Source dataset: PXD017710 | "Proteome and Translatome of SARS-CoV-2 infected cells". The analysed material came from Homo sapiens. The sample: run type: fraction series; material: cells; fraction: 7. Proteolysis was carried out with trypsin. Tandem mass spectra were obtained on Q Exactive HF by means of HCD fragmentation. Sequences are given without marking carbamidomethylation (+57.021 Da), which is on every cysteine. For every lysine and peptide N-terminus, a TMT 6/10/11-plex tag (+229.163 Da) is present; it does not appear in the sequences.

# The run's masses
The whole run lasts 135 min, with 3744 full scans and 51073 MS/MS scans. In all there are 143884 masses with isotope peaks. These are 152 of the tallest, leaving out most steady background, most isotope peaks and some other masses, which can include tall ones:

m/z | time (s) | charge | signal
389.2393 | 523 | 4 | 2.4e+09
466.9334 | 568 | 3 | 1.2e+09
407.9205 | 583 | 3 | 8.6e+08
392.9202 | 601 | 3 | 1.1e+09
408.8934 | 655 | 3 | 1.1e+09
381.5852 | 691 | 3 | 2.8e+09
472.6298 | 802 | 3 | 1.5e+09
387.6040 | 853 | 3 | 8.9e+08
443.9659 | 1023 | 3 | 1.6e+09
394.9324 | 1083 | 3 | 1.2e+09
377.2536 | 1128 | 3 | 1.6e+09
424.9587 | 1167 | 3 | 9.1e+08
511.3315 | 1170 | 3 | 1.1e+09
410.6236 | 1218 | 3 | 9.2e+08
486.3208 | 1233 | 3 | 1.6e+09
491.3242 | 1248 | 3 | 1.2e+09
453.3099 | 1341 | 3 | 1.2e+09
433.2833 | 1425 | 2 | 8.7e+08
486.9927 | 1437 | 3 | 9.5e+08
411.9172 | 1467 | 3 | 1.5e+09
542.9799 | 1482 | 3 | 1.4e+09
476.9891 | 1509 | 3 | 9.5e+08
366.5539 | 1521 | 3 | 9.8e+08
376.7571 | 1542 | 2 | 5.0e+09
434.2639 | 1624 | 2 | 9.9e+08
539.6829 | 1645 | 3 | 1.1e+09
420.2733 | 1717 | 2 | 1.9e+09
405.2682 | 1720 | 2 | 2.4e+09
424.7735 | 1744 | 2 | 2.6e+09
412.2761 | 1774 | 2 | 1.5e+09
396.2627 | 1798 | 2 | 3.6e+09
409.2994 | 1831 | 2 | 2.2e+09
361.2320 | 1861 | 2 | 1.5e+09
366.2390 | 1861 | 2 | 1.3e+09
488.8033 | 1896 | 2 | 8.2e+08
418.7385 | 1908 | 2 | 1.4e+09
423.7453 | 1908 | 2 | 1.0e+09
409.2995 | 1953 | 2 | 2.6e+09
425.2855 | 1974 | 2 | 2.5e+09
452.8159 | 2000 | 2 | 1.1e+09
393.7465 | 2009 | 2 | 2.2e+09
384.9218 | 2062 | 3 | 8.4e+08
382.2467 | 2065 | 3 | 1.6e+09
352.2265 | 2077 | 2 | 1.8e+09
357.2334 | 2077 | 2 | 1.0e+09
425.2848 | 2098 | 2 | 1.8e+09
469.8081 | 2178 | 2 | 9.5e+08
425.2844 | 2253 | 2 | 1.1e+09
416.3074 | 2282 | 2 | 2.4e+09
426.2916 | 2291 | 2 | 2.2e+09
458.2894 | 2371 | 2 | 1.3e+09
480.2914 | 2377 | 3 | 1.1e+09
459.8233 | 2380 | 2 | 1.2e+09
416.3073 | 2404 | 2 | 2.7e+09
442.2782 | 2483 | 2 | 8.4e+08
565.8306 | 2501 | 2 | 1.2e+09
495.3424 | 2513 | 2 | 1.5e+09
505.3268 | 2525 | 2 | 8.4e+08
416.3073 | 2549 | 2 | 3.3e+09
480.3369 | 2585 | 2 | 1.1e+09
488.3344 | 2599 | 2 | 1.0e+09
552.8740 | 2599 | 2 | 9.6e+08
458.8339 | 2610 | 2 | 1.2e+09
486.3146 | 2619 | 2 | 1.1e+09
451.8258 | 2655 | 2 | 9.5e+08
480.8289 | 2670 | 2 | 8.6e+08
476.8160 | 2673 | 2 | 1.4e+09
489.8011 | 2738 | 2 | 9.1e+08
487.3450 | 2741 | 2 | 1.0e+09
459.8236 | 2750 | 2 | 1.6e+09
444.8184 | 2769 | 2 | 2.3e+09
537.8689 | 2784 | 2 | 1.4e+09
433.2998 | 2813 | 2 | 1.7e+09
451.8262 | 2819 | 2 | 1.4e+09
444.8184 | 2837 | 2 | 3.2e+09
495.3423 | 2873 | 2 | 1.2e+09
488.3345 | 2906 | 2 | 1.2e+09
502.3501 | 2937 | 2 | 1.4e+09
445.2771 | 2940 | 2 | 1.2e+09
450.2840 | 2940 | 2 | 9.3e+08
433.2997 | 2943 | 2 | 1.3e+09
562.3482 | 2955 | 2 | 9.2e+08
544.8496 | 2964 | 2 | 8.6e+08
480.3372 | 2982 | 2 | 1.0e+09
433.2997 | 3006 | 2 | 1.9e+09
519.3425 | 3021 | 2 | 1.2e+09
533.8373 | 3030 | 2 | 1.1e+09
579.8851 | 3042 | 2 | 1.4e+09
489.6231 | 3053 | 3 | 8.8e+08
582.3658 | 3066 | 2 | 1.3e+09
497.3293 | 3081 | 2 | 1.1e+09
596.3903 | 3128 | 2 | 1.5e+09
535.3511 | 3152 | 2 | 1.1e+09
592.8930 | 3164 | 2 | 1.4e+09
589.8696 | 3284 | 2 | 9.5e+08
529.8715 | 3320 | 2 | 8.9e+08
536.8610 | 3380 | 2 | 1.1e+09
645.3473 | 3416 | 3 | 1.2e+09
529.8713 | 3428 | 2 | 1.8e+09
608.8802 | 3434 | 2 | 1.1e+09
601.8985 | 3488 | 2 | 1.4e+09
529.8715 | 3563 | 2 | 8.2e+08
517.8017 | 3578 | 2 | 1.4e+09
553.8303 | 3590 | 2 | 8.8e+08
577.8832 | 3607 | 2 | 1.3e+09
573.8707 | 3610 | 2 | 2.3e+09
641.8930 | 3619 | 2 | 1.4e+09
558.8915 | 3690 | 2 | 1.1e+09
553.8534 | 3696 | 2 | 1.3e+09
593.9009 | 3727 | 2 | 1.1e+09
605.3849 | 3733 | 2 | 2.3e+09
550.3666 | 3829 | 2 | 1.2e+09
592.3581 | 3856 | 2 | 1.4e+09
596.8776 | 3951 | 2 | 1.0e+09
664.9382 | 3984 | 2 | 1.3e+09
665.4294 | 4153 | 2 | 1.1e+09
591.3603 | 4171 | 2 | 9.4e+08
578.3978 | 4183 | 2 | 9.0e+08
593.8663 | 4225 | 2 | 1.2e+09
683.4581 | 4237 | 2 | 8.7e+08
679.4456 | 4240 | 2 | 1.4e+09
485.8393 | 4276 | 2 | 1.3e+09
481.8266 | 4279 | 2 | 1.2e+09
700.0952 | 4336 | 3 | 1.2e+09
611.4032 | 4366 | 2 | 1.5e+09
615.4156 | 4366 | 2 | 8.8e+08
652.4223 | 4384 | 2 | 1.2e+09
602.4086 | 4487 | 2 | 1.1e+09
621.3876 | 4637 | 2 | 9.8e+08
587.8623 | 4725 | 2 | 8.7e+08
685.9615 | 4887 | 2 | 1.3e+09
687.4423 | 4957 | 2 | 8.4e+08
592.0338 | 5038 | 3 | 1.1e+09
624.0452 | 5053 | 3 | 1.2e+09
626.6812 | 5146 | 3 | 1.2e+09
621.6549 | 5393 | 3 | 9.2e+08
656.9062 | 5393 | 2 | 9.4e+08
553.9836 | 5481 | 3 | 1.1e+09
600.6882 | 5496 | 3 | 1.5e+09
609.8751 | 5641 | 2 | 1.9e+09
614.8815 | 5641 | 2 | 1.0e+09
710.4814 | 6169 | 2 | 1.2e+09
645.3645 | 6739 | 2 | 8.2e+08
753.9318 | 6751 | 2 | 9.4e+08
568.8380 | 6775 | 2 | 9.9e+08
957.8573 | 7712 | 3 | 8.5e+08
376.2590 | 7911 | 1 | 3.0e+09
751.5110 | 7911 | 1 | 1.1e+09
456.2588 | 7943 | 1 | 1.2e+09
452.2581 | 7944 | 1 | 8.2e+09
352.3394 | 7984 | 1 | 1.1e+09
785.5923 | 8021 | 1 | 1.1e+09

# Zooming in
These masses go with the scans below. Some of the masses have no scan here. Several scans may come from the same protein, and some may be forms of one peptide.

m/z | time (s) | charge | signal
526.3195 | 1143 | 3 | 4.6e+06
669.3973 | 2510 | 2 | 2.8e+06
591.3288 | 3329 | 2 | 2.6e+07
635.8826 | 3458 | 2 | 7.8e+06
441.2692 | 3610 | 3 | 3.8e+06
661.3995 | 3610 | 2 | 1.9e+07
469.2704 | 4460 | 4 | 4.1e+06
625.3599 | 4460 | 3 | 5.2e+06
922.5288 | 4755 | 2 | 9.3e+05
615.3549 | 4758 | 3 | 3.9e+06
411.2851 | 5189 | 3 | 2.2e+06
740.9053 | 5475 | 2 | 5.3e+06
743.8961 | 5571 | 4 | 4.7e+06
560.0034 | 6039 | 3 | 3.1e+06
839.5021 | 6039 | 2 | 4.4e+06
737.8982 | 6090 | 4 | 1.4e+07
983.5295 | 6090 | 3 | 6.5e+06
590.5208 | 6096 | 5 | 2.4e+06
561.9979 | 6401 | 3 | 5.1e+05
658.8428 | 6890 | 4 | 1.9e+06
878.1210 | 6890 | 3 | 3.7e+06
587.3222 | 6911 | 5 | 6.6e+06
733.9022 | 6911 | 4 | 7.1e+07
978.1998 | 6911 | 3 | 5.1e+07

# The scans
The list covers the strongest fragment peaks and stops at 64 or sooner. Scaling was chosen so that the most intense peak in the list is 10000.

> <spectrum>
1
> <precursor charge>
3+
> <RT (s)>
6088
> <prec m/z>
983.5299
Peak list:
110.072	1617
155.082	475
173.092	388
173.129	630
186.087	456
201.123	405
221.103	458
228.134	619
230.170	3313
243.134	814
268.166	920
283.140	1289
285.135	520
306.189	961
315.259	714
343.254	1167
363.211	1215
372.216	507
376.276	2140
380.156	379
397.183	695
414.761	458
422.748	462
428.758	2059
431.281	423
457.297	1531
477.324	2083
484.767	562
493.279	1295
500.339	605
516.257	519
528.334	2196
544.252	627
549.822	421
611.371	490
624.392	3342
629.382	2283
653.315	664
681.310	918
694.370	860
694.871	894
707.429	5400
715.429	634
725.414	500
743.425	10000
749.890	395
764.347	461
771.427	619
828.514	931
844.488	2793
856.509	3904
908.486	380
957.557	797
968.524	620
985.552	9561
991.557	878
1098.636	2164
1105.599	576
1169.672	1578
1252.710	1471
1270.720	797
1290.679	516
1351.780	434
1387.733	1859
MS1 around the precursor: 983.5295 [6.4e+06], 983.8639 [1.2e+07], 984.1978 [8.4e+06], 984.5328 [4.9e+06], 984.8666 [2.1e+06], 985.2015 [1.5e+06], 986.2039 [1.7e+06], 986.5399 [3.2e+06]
Interpreted peaks: {"y1 +K": 376.28, "y2 +T": 477.32, "y3 +F": 624.39, "y4 +M(+15.99)": 771.43, "y5 +H": 908.49, "b1 +L": 343.25, "b2 +N": 457.30, "b3 +A": 528.33, "b4 +T": 629.38, "b5 +N": 743.43, "b6 +I": 856.51, "b7 +E": 985.55, "b8 +L": 1098.64, "b9 +A": 1169.67, "b10 +T": 1270.72, "y4-CH4SO": 707.43, "y5-CH4SO": 844.49, "y6-CH4SO": 991.56, "y7-CH4SO": 1105.60, "y9-CH4SO": 1290.68, "y10-CH4SO": 1387.73, "b4-H2O": 611.37, "b5-H2O": 725.41, "b7-NH3": 968.52, "b10-H2O": 1252.71, "b11-H2O": 1351.78, "a1": 315.26, "a3": 500.34, "a5": 715.43, "a6": 828.51, "a7": 957.56, "int(PG)": 155.08, "int(AT)": 173.09, "int(TV-CO)": 173.13, "int(NA)": 186.09, "int(TV)": 201.12, "int(NI)": 228.13, "int(IE)": 243.13, "int(QPG)": 283.14, "int(FH)": 285.14, "int(PGQN)": 397.18, "int(PGQNF)": 544.25, "int(PGQNFH)": 681.31, "immonium H": 110.07, "tag ion": 230.17}
Possible identities:
1. LNATNIELATVQPGQNFHM(+15.99)FTK: very high

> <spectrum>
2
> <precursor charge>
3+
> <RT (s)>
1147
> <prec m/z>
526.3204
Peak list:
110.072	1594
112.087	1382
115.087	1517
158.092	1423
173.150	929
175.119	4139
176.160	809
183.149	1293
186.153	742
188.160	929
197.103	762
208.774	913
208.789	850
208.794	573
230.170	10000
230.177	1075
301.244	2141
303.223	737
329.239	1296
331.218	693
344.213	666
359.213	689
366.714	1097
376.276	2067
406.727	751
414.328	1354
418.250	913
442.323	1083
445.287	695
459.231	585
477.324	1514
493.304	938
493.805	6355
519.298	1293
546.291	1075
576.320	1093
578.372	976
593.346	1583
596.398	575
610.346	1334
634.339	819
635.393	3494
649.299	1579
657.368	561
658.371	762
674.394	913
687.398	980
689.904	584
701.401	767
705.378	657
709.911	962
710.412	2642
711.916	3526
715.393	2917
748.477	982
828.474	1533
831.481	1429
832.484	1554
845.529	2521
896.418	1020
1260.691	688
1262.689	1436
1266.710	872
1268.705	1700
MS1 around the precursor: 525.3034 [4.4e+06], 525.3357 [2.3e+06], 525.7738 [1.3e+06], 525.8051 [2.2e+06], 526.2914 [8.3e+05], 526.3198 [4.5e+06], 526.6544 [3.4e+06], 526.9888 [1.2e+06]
Interpreted peaks: {"y1 +K": 376.28, "y2 +T": 477.32, "y3 +T": 578.37, "y4 +G": 635.39, "y5 +L": 748.48, "y6 +P": 845.53, "b1 +T": 331.22, "b2 +S": 418.25, "b3 +T": 519.30, "b4 +G": 576.32, "b5++ +R": 366.71, "b5-NH3": 715.39, "b6-NH3++": 406.73, "a1": 303.22, "immonium R-NH3": 112.09, "tag ion": 230.17}
Possible identities:
1. TSTGRPLGTTK: very high

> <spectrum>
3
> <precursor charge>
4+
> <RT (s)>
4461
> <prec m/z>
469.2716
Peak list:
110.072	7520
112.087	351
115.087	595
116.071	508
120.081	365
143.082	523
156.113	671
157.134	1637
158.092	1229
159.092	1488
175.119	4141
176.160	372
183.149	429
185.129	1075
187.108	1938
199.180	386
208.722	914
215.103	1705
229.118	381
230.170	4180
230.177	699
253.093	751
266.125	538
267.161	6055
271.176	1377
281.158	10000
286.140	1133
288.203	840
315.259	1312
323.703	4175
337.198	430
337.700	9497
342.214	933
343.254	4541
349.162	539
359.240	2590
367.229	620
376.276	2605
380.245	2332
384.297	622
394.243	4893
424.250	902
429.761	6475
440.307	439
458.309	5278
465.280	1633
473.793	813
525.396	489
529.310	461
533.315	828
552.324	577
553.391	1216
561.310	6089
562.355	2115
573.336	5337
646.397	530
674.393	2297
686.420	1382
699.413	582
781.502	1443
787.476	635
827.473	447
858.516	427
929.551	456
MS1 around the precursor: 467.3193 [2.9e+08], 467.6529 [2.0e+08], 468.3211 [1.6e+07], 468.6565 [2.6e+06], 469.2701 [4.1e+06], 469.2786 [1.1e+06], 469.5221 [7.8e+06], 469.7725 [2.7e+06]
Interpreted peaks: {"y1 +R": 175.12, "y2 +I": 288.20, "y3 +A": 359.24, "y4 +V": 458.31, "y5 +D": 573.34, "y6 +L": 686.42, "b1 +H": 367.23, "b2 +G": 424.25, "b3 +H": 561.31, "b3++": 281.16, "b4 +L": 674.39, "b4++": 337.70, "b5 +I": 787.48, "b5++": 394.24, "b6 +A": 858.52, "b6++": 429.76, "b7 +A": 929.55, "b7++": 465.28, "b8++ +Q": 529.31, "y1-NH3": 158.09, "y2-NH3": 271.18, "y3-NH3": 342.21, "a3": 533.32, "a4": 646.40, "int(AA-CO)": 115.09, "int(AA)": 143.08, "int(IA-CO)": 157.13, "int(IA)": 185.13, "int(DV-CO)": 187.11, "int(DV)": 215.10, "int(LD)": 229.12, "int(DVA)": 286.14, "immonium H": 110.07, "immonium R-NH3": 112.09, "tag ion": 230.17}
Possible identities:
1. HGHLIAAQMLDVAIR: very high

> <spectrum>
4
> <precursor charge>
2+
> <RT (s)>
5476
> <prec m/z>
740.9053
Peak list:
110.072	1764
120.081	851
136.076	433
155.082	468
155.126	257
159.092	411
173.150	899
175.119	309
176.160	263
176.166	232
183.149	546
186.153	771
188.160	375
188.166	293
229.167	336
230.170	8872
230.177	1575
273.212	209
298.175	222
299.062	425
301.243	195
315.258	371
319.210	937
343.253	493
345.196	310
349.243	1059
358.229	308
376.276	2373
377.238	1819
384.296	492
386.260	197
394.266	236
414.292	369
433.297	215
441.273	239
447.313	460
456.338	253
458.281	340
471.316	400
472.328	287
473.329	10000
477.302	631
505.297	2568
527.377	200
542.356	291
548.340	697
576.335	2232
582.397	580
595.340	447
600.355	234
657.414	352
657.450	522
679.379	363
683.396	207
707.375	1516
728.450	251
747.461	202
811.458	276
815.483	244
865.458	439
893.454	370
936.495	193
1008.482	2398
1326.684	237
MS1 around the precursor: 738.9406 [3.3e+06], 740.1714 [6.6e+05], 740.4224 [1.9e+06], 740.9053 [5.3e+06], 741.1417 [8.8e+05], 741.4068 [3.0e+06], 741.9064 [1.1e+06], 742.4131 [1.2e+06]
Interpreted peaks: {"y1 +K": 376.28, "y2 +P": 473.33, "b1 +F": 377.24, "b2 +Q": 505.30, "b3 +A": 576.34, "b4 +M": 707.38, "b5 +W": 893.45, "b6 +D": 1008.48, "a1": 349.24, "a2": 477.30, "a3": 548.34, "a4": 679.38, "a5": 865.46, "immonium F": 120.08, "immonium W": 159.09, "tag ion": 230.17}
Possible identities:
1. FQAMWDPK: very high

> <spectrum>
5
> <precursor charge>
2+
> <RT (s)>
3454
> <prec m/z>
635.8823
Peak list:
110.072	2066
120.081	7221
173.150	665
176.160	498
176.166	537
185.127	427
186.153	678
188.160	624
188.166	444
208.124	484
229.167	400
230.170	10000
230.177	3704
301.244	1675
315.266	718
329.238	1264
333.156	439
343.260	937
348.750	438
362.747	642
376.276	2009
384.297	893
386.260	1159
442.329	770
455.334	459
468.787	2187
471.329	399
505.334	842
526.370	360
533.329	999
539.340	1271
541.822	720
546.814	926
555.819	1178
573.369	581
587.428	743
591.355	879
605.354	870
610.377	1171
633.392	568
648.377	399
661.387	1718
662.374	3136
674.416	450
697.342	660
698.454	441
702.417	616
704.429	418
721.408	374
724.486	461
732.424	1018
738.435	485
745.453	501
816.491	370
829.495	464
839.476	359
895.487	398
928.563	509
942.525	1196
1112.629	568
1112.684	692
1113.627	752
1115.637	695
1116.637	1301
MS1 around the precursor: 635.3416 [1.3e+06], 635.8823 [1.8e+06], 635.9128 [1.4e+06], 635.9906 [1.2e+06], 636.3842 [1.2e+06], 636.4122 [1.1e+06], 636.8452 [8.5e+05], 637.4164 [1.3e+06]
Interpreted peaks: {"y1 +K": 376.28, "y2 +Y": 539.34, "y3 +A": 610.38, "y4 +Q": 738.44, "y6 +GF": 942.53, "b1 +V": 329.24, "b2 +G": 386.26, "b3 +F": 533.33, "b4 +Q": 661.39, "b5 +A": 732.42, "b6 +Y": 895.49, "y4-NH3": 721.41, "a1": 301.24, "a3": 505.33, "a4": 633.39, "a5": 704.43, "int(GFQ)": 333.16, "immonium F": 120.08, "tag ion": 230.17}
Possible identities:
1. VGFQAYK: very high

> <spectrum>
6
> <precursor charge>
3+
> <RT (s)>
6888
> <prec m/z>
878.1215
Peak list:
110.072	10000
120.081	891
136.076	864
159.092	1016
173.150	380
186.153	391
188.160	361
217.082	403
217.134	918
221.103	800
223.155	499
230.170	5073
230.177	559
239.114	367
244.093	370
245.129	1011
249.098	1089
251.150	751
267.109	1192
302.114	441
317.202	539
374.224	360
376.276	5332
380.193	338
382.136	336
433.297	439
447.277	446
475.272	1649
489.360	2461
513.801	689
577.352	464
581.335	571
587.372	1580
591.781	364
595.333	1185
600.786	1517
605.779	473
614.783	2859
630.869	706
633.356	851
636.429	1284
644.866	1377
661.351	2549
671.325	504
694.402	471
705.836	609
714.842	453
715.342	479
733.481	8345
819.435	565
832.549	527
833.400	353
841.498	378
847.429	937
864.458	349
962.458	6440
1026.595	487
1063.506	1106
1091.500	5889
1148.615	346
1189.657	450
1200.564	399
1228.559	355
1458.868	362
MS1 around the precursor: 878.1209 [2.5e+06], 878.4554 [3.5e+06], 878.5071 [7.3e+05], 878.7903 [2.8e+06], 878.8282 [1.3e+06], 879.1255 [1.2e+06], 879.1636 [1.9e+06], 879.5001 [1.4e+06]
Interpreted peaks: {"y1 +K": 376.28, "y2 +I": 489.36, "y3 +F": 636.43, "y4 +P": 733.48, "y5 +V": 832.55, "b1 +S": 317.20, "b2 +G": 374.22, "b3 +T": 475.27, "b4 +W": 661.35, "b5 +W": 847.43, "b6 +D": 962.46, "b7 +E": 1091.50, "b8 +H": 1228.56, "b8++": 614.78, "b9++ +L": 671.33, "b10++ +S": 714.84, "b8-H2O++": 605.78, "b10-H2O++": 705.84, "a3": 447.28, "a4": 633.36, "a5": 819.44, "a7": 1063.51, "a8": 1200.56, "int(SE)": 217.08, "int(PF-CO)": 217.13, "int(HL-CO)": 223.16, "int(EH-CO)": 239.11, "int(EN)": 244.09, "int(PF)": 245.13, "int(EH-H2O)": 249.10, "int(HL)": 251.15, "int(EH)": 267.11, "int(WD)": 302.11, "int(EHL)": 380.19, "int(DEH)": 382.14, "immonium H": 110.07, "immonium F": 120.08, "immonium W": 159.09, "tag ion": 230.17, "b10++ 13C": 715.34}
Possible identities:
1. SGTWWDEHLSEENVPFIK: very high
Further peaks fit a co-eluting peptide: FRLPPGEYVVVPSTFEPNK (3+), giving y3 587.37, b7 1026.60, y8 1148.62, b8 1189.66

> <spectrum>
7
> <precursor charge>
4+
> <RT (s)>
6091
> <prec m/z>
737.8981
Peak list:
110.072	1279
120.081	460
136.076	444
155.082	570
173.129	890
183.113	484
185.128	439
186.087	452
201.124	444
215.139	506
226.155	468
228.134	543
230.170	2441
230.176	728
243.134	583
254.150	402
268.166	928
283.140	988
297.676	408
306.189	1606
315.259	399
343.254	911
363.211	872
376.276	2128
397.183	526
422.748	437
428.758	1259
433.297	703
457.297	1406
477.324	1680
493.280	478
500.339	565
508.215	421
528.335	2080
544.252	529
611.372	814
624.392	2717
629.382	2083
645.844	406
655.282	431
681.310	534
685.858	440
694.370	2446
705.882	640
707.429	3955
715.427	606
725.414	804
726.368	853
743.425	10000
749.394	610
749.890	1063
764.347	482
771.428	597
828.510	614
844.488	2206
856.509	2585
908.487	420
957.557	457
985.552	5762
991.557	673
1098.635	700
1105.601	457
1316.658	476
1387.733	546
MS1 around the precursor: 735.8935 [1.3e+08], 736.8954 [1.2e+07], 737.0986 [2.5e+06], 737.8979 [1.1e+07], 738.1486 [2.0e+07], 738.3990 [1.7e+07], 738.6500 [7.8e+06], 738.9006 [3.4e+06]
The same neutral mass as scan 1, at another charge and at about the same time. Recurring here: scan 1's b6, b7, b8, y1, y2, y3, y4 and y5.
Interpreted peaks: {"y1 +K": 376.28, "y2 +T": 477.32, "y3 +F": 624.39, "y4 +M(+15.99)": 771.43, "y5 +H": 908.49, "y10++": 726.37, "b1 +L": 343.25, "b2 +N": 457.30, "b3 +A": 528.34, "b4 +T": 629.38, "b5 +N": 743.43, "b6 +I": 856.51, "b7 +E": 985.55, "b8 +L": 1098.64, "y4-CH4SO": 707.43, "y5-CH4SO": 844.49, "y6-CH4SO": 991.56, "y7-CH4SO": 1105.60, "y10-CH4SO": 1387.73, "y10-CH4SO++": 694.37, "b4-H2O": 611.37, "b5-H2O": 725.41, "a1": 315.26, "a3": 500.34, "a5": 715.43, "a6": 828.51, "a7": 957.56, "int(PG)": 155.08, "int(TV-CO)": 173.13, "int(TV-H2O)": 183.11, "int(LA)": 185.13, "int(NA)": 186.09, "int(TV)": 201.12, "int(IE-CO)": 215.14, "int(NI)": 228.13, "int(IE)": 243.13, "int(QPG)": 283.14, "int(PGQN)": 397.18, "int(PGQNF)": 544.25, "int(PGQNFH)": 681.31, "immonium H": 110.07, "immonium F": 120.08, "tag ion": 230.17}
Possible identities:
1. LNATNIELATVQPGQNFHM(+15.99)FTK: very high

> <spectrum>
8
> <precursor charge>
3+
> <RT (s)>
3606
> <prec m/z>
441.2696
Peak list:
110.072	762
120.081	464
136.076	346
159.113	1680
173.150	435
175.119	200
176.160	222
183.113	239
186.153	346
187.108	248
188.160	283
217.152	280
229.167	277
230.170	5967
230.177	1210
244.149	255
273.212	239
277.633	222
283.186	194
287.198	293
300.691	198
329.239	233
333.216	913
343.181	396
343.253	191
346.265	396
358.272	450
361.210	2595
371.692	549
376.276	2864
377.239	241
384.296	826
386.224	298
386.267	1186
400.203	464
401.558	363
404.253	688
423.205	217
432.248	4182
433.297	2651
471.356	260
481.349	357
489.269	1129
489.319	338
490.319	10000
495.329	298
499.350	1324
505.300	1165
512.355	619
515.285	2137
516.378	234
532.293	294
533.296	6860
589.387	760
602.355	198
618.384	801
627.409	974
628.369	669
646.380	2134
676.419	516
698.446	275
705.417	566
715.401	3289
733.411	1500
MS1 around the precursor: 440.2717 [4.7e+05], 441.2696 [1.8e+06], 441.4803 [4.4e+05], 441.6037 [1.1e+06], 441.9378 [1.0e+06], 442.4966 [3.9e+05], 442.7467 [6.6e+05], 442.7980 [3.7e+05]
Interpreted peaks: {"y1 +K": 376.28, "y2 +G": 433.30, "y2++": 217.15, "y3 +G": 490.32, "y4 +V": 589.39, "y5 +S": 676.42, "b1 +M": 361.21, "b2 +A": 432.25, "b3 +T": 533.30, "b4 +L": 646.38, "b5 +S": 733.41, "b3-H2O": 515.29, "b4-H2O": 628.37, "b5-H2O": 715.40, "a1": 333.22, "a2": 404.25, "a3": 505.30, "a4": 618.38, "a5": 705.42, "int(SV-CO)": 159.11, "int(SV)": 187.11, "tag ion": 230.17}
Possible identities:
1. MATLSVGGK: very high

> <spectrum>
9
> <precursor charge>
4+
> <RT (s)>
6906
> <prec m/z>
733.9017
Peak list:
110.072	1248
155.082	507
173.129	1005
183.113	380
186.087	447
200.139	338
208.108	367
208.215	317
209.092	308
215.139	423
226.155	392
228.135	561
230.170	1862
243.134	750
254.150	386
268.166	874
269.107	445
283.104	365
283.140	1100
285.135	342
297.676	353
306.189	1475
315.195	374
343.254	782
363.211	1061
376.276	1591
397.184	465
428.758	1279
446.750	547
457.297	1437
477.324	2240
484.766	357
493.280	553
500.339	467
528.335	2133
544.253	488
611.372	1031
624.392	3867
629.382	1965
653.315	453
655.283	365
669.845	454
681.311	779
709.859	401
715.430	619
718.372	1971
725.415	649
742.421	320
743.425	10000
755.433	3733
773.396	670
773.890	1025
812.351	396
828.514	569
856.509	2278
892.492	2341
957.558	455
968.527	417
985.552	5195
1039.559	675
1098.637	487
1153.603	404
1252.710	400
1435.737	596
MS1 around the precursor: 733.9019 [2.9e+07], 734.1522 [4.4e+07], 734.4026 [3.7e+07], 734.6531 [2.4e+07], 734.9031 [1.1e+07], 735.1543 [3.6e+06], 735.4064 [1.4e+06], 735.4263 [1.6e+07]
Against scan 7, this peptide measures about 15.99 Da lighter. The peaks in common include that scan's b4, b5, b6, b7, b8, y1, y2 and y3. Shifted by that mass, divided by the ion's charge: that scan's y4 to 755.43, y5 to 892.49, y10++ to 718.37.
Interpreted peaks: {"y1 +K": 376.28, "y2 +T": 477.32, "y3 +F": 624.39, "y4 +M": 755.43, "y5 +H": 892.49, "y5++": 446.75, "y6 +F": 1039.56, "y7 +N": 1153.60, "y9++ +GQ": 669.85, "y10 +P": 1435.74, "y10++": 718.37, "b1 +L": 343.25, "b2 +N": 457.30, "b3 +A": 528.34, "b4 +T": 629.38, "b5 +N": 743.43, "b6 +I": 856.51, "b7 +E": 985.55, "b8 +L": 1098.64, "y10-NH3++": 709.86, "y11-H2O++": 773.40, "y11-NH3++": 773.89, "b4-H2O": 611.37, "b5-H2O": 725.42, "b7-NH3": 968.53, "b10-H2O": 1252.71, "a3": 500.34, "a5": 715.43, "a6": 828.51, "a7": 957.56, "int(PG)": 155.08, "int(NA)": 186.09, "int(NI-CO)": 200.14, "int(IE-CO)": 215.14, "int(NI)": 228.14, "int(IE)": 243.13, "int(HM)": 269.11, "int(QPG)": 283.14, "int(FH)": 285.14, "int(PGQN)": 397.18, "int(PGQNF)": 544.25, "int(PGQNFH)": 681.31, "immonium H": 110.07, "tag ion": 230.17}
Possible identities:
1. LNATNIELATVQPGQNFHMFTK: very high

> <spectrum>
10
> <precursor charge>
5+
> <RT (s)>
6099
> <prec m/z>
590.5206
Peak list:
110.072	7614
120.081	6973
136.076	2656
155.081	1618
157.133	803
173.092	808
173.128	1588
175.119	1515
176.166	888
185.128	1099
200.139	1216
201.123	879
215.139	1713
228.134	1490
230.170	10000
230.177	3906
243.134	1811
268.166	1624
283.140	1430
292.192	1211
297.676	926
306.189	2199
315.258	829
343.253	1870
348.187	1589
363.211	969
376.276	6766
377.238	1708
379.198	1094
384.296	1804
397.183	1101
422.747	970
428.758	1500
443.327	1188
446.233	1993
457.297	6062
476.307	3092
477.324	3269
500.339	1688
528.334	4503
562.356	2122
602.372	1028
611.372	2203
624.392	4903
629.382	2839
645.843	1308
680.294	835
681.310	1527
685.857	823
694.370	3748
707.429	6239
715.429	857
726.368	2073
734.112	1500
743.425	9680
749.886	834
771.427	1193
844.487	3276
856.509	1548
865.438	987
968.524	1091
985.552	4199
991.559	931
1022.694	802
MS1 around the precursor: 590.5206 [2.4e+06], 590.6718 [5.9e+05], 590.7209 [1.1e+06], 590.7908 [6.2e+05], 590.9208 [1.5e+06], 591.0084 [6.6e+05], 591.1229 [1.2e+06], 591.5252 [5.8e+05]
Same neutral mass as scan 1, at another charge and at about the same time. Recurring here: scan 1's b4, b5, b6, b7, y1, y2, y3 and y4.
Interpreted peaks: {"y1 +K": 376.28, "y2 +T": 477.32, "y3 +F": 624.39, "y4 +M(+15.99)": 771.43, "y10++": 726.37, "b1 +L": 343.25, "b2 +N": 457.30, "b3 +A": 528.33, "b4 +T": 629.38, "b5 +N": 743.43, "b6 +I": 856.51, "b7 +E": 985.55, "y4-CH4SO": 707.43, "y5-CH4SO": 844.49, "y5-NH3++": 446.23, "y6-CH4SO": 991.56, "y10-CH4SO++": 694.37, "b4-H2O": 611.37, "b7-NH3": 968.52, "a1": 315.26, "a3": 500.34, "a5": 715.43, "int(PG)": 155.08, "int(LA-CO)": 157.13, "int(AT)": 173.09, "int(TV-CO)": 173.13, "int(LA)": 185.13, "int(NI-CO)": 200.14, "int(TV)": 201.12, "int(IE-CO)": 215.14, "int(NI)": 228.13, "int(IE)": 243.13, "int(QPG)": 283.14, "int(PGQN)": 397.18, "int(PGQNFH)": 681.31, "immonium H": 110.07, "immonium F": 120.08, "tag ion": 230.17}
Possible identities:
1. LNATNIELATVQPGQNFHM(+15.99)FTK: very high

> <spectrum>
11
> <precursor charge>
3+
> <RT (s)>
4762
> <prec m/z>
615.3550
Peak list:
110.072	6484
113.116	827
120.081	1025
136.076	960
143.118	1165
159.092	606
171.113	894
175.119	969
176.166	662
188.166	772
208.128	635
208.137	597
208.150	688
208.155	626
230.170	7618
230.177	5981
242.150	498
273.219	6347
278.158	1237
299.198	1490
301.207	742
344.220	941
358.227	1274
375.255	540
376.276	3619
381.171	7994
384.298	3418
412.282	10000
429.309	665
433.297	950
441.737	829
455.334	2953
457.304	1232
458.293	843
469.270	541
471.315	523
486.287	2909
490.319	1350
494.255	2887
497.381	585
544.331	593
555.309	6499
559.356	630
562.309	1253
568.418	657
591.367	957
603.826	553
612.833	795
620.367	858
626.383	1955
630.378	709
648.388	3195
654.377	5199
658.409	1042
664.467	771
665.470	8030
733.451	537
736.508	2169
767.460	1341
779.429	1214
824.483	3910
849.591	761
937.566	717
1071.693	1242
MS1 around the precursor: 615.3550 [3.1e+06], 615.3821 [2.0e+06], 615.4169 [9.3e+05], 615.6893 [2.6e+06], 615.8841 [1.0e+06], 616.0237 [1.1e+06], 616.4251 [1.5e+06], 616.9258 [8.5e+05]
Interpreted peaks: {"y1 +K": 376.28, "y2 +N": 490.32, "y3 +T": 591.37, "y4 +G": 648.39, "y5 +M": 779.43, "b1 +A": 301.21, "b2 +G": 358.23, "b3 +Q": 486.29, "b4 +S(-18.01)": 555.31, "b5 +V": 654.38, "b6 +I": 767.46, "b7 +G": 824.48, "b8 +L": 937.57, "y4-H2O": 630.38, "a3": 458.29, "a5": 626.38, "tag ion": 230.17}
Possible identities:
1. AGQS(-18.01)VIGLQMGTNK: high

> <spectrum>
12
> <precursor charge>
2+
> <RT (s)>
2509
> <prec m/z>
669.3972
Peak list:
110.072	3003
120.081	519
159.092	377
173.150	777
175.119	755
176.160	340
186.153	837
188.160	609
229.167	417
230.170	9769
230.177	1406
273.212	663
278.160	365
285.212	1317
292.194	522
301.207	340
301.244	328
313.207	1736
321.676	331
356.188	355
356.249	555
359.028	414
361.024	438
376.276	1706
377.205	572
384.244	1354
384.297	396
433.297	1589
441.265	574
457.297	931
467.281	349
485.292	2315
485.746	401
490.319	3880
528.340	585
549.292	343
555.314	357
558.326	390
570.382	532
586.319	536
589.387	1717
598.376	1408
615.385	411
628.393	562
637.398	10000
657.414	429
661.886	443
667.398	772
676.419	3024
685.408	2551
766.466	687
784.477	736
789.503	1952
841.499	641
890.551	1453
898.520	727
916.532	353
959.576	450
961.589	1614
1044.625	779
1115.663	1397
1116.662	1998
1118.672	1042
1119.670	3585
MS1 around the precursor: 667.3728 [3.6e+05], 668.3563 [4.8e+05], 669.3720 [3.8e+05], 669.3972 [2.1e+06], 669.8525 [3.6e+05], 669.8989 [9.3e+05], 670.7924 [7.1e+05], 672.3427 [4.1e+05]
Relative to scan 8, this peptide measures about 15.99 Da heavier. The peaks in common include that scan's y1, y2, y3, y4 and y5. Moved by the same mass: scan 8's b1 to 377.21, b3 to 549.29.
Interpreted peaks: {"y1 +K": 376.28, "y2 +G": 433.30, "y3 +G": 490.32, "y4 +V": 589.39, "y5 +S": 676.42, "y6 +L": 789.50, "y7 +T": 890.55, "y8 +A": 961.59, "b1 +M(+15.99)": 377.21, "b3 +AT": 549.29, "b2-CH4SO": 384.24, "b3-CH4SO": 485.29, "b4-CH4SO": 598.38, "b5-CH4SO": 685.41, "b6-CH4SO": 784.48, "b7-CH4SO": 841.50, "b8-CH4SO": 898.52, "parent-CH4SO++": 637.40, "tag ion": 230.17}
Possible identities:
1. M(+15.99)ATLSVGGK: very high

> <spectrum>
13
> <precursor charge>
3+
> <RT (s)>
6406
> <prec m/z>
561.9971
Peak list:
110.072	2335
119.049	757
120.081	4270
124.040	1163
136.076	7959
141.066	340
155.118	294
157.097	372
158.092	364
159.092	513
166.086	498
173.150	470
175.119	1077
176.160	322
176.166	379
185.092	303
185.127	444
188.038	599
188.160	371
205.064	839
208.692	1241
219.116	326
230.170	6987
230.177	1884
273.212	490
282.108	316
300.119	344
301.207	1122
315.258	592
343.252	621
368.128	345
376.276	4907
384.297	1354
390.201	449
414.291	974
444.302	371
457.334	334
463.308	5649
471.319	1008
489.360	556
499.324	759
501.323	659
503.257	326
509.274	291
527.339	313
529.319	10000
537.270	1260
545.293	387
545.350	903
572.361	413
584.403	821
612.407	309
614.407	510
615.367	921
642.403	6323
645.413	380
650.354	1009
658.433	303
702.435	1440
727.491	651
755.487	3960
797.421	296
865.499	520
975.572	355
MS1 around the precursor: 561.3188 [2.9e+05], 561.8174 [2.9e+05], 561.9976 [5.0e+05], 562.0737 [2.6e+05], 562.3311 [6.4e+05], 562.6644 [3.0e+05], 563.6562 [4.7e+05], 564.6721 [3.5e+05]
Interpreted peaks: {"y1 +K": 376.28, "y2 +S": 463.31, "b1 +A": 301.21, "b2 +L": 414.29, "b3 +D": 529.32, "b4 +L": 642.40, "b5 +L": 755.49, "b7 +YG": 975.57, "y3-NH3": 545.35, "y4-CH4SO": 645.41, "y5-CH4SO": 702.44, "y6-CH4SO": 865.50, "a1": 273.21, "a3": 501.32, "a4": 614.41, "a5": 727.49, "int(GM(+15.99))": 205.06, "int(YGM(+15.99))": 368.13, "immonium Y": 136.08, "tag ion": 230.17}
Possible identities:
1. ALDLLYGM(+15.99)VSK: very high

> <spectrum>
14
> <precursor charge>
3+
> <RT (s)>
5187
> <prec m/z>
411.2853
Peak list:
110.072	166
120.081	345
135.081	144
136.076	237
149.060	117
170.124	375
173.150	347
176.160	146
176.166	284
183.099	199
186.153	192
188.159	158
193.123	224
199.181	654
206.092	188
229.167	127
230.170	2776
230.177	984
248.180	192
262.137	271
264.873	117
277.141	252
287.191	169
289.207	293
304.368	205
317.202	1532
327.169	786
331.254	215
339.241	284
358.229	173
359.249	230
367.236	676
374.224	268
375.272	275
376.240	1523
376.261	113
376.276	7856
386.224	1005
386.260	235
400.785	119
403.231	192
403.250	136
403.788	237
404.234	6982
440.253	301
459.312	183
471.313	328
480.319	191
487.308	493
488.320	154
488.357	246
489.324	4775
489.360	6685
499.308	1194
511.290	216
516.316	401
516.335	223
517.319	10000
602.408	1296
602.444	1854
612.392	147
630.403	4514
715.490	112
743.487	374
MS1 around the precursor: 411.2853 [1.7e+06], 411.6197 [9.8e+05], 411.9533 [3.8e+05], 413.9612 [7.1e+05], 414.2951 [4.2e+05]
Interpreted peaks: {"y1 +K": 376.28, "y2 +L": 489.36, "y3 +I": 602.44, "b1 +S": 317.20, "b2 +S": 404.23, "b3 +L": 517.32, "b4 +I": 630.40, "b5 +I": 743.49, "y1-NH3": 359.25, "b2-H2O": 386.22, "b3-H2O": 499.31, "b4-H2O": 612.39, "a1": 289.21, "a2": 376.24, "a3": 489.32, "a4": 602.41, "a5": 715.49, "tag ion": 230.17}
Possible identities:
1. SSLIILK: moderate
2. SSLIIIK: very low
3. SSILIIK: very low

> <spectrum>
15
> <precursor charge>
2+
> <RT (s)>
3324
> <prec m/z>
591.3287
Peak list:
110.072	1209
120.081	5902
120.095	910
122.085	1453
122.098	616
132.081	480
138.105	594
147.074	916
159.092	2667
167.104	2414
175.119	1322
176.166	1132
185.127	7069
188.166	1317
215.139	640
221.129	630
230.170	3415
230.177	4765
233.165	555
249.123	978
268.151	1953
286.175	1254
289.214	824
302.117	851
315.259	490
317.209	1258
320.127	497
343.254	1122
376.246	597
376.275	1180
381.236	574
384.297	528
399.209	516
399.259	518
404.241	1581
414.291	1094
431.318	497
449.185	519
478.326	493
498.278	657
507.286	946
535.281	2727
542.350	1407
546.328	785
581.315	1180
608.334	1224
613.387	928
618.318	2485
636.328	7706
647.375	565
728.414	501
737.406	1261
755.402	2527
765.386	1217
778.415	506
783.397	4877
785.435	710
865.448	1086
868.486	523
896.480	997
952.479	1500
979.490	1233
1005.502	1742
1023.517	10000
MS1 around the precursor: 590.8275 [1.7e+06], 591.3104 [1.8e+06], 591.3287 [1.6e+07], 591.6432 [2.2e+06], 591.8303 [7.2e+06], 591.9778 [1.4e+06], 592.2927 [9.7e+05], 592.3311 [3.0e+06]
Interpreted peaks: no ion series assigned
Possible identities: unassigned

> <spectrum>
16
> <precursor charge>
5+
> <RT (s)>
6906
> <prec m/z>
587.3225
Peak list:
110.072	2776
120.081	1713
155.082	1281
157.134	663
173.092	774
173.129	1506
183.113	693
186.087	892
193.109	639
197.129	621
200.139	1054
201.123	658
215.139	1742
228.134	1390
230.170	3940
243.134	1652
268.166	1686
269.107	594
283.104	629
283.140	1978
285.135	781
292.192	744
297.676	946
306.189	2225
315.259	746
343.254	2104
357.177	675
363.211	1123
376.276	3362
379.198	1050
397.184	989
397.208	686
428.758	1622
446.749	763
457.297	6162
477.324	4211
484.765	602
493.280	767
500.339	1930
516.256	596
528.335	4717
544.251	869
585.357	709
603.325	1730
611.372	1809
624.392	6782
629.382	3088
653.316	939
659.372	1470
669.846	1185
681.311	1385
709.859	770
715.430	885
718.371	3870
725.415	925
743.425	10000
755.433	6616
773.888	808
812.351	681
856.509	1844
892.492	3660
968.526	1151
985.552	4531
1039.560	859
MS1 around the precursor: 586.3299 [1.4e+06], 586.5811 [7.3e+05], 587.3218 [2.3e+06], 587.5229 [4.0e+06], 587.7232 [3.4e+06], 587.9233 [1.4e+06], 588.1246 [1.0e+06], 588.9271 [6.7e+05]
The same neutral mass as scan 9, in a different charge state and at about the same time. Shared peaks include scan 9's y2, y3, y4, y5, y5++, y6, y9++ and y10++.
Interpreted peaks: {"y1 +K": 376.28, "y2 +T": 477.32, "y3 +F": 624.39, "y4 +M": 755.43, "y5 +H": 892.49, "y5++": 446.75, "y6 +F": 1039.56, "y9++ +GQN": 669.85, "y10++ +P": 718.37, "b1 +L": 343.25, "b2 +N": 457.30, "b3 +A": 528.34, "b4 +T": 629.38, "b5 +N": 743.43, "b6 +I": 856.51, "b7 +E": 985.55, "y10-NH3++": 709.86, "y11-NH3++": 773.89, "b4-H2O": 611.37, "b5-H2O": 725.42, "b7-NH3": 968.53, "a1": 315.26, "a3": 500.34, "a5": 715.43, "int(PG)": 155.08, "int(AT)": 173.09, "int(TV-CO)": 173.13, "int(TV-H2O)": 183.11, "int(NA)": 186.09, "int(NI-CO)": 200.14, "int(TV)": 201.12, "int(IE-CO)": 215.14, "int(NI)": 228.13, "int(IE)": 243.13, "int(HM)": 269.11, "int(QPG)": 283.14, "int(FH)": 285.14, "int(NIE)": 357.18, "int(PGQN)": 397.18, "int(PGQNF)": 544.25, "int(PGQNFH)": 681.31, "immonium H": 110.07, "immonium F": 120.08, "tag ion": 230.17}
Possible identities:
1. LNATNIELATVQPGQNFHMFTK: very high

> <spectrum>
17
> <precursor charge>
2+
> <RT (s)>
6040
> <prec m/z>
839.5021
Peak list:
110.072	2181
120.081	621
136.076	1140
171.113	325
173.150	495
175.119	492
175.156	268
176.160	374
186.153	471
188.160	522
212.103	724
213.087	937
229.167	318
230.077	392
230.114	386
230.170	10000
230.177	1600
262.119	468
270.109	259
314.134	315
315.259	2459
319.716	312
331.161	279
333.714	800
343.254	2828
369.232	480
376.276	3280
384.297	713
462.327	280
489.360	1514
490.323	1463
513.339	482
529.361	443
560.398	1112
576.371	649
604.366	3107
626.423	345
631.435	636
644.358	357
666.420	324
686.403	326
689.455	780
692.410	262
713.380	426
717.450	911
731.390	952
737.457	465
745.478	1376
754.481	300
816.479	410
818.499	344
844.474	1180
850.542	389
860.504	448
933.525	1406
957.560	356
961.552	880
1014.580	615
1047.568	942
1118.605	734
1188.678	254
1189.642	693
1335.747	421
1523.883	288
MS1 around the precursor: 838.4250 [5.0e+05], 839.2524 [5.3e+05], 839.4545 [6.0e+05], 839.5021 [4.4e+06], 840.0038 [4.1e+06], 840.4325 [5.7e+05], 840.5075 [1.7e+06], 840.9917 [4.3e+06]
Interpreted peaks: {"y1 +K": 376.28, "y2 +I": 489.36, "y3 +A": 560.40, "y4 +A": 631.44, "y5 +N": 745.48, "y6 +D": 860.50, "y7 +T": 961.55, "y9 +NI": 1188.68, "y10 +F": 1335.75, "b1 +I": 343.25, "b2 +F": 490.32, "b3 +N": 604.37, "b4 +I": 717.45, "b5 +T": 818.50, "b6 +D": 933.53, "b7 +N": 1047.57, "b8 +A": 1118.61, "b9 +A": 1189.64, "a1": 315.26, "a2": 462.33, "a3": 576.37, "a4": 689.46, "int(DN)": 230.08, "int(FN)": 262.12, "immonium F": 120.08, "tag ion": 230.17}
Possible identities:
1. IFNITDNAAIK: very high

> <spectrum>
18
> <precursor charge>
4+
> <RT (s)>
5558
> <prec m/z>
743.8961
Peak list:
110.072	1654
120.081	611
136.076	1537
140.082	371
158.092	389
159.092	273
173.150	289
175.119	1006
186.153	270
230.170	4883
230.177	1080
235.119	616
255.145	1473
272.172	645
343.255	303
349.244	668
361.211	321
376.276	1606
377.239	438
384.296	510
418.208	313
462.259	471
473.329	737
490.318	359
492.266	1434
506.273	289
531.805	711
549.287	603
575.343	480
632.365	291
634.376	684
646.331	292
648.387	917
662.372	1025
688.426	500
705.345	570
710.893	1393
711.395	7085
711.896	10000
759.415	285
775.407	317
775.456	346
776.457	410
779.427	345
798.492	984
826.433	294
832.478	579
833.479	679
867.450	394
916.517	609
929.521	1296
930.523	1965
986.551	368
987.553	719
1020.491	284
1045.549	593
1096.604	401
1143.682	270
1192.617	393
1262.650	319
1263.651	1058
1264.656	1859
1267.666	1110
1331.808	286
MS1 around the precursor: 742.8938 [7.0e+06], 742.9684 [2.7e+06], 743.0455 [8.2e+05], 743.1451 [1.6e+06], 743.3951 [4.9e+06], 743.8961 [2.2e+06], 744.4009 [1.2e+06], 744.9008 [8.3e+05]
Interpreted peaks: {"y1 +K": 376.28, "y2 +N": 490.32, "y4 +GT": 648.39, "y5 +M": 779.43, "b1 +M": 361.21, "b4 +QTD": 705.35, "b5++ +K": 531.81, "b9++": 775.41, "b11-H2O++": 867.45, "immonium F": 120.08, "tag ion": 230.17}
Possible identities:
1. MQTDKPFDQTTISLQ(+0.98)MGTNK: low
2. MQTDKPFDQ(+0.98)TTISLQMGTNK: very low
3. MQTDKPFDQTTISLQMGTNK isolated at M+1: very low

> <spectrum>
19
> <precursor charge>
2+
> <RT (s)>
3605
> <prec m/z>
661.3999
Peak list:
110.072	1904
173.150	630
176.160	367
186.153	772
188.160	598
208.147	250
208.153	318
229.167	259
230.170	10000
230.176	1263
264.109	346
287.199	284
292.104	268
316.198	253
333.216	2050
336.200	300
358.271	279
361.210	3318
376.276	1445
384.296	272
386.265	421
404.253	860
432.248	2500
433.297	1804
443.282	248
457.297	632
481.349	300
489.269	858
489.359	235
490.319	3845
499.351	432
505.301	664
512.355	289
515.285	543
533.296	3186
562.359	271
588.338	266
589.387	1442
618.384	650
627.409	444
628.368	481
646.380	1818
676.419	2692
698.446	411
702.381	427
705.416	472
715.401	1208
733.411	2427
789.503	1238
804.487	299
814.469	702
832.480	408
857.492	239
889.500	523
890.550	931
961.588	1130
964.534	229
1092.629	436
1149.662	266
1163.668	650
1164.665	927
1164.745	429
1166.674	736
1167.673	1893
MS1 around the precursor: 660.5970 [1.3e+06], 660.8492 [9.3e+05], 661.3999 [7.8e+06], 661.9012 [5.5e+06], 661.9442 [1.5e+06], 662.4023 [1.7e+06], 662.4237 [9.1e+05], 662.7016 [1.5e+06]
The same neutral mass as scan 8, at another charge and at about the same time. The peaks in common include that scan's b3, b4, b5, y1, y2, y3, y4 and y5.
Interpreted peaks: {"y1 +K": 376.28, "y2 +G": 433.30, "y3 +G": 490.32, "y4 +V": 589.39, "y5 +S": 676.42, "y6 +L": 789.50, "y7 +T": 890.55, "y8 +A": 961.59, "b1 +M": 361.21, "b2 +A": 432.25, "b3 +T": 533.30, "b4 +L": 646.38, "b5 +S": 733.41, "b6 +V": 832.48, "b7 +G": 889.50, "b3-H2O": 515.29, "b4-H2O": 628.37, "b5-H2O": 715.40, "b6-H2O": 814.47, "a1": 333.22, "a2": 404.25, "a3": 505.30, "a4": 618.38, "a5": 705.42, "a6": 804.49, "tag ion": 230.17}
Possible identities:
1. MATLSVGGK: very high

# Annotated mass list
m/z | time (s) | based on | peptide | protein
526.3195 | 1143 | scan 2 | TSTGRPLGTTK | C5orf24
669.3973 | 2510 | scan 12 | M(+15.99)ATLSVGGK | MRPL3
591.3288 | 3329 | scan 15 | unlabelled | -
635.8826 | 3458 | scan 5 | VGFQAYK | ABCC4
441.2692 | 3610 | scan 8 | MATLSVGGK | MRPL3
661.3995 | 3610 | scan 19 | MATLSVGGK | MRPL3
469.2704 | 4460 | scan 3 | HGHLIAAQMLDVAIR | AP3D1
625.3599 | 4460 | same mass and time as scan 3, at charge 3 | HGHLIAAQMLDVAIR | AP3D1
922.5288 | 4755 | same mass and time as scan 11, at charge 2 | AGQS(-18.01)VIGLQMGTNK | CNN3
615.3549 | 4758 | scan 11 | AGQS(-18.01)VIGLQMGTNK | CNN3
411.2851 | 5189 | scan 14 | SSLIILK (I or L uncertain) | PSMA5 (or a close relative)
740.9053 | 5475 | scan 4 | FQAMWDPK | WDR76
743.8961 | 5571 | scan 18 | MQTDKPFDQTTISLQ(+0.98)MGTNK (uncertain) | CNN3, if the peptide is right
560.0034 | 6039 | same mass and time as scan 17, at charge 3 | IFNITDNAAIK | MRPL3
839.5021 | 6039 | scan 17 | IFNITDNAAIK | MRPL3
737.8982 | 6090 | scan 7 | LNATNIELATVQPGQNFHM(+15.99)FTK | PSMA5
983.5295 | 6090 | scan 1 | LNATNIELATVQPGQNFHM(+15.99)FTK | PSMA5
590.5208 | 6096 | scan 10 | LNATNIELATVQPGQNFHM(+15.99)FTK | PSMA5
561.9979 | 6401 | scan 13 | ALDLLYGM(+15.99)VSK | AP3D1
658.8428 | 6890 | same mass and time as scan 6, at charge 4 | SGTWWDEHLSEENVPFIK | MRPL3
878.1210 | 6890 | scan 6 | SGTWWDEHLSEENVPFIK | MRPL3
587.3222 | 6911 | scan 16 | LNATNIELATVQPGQNFHMFTK | PSMA5
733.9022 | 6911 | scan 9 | LNATNIELATVQPGQNFHMFTK | PSMA5
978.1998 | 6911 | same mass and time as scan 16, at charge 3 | LNATNIELATVQPGQNFHMFTK | PSMA5

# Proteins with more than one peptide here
- Scans 1, 7, 9, 10, 14 and 16: 2 peptides of Proteasome subunit alpha type-5 (PSMA5, P28066). These scans cover residues 197-203 and 210-231 of its 241 residues. 1 of the peptides could also come from a close relative.
- Scans 3 and 13: 2 peptides of AP-3 complex subunit delta-1 (AP3D1, O14617). These scans cover residues 360-370 and 433-447 of its 1153 residues.
- Scans 6, 8, 12, 17 and 19: 3 peptides of Large ribosomal subunit protein uL3m (MRPL3, P09001). These scans cover residues 45-62, 142-150 and 178-188 of its 348 residues.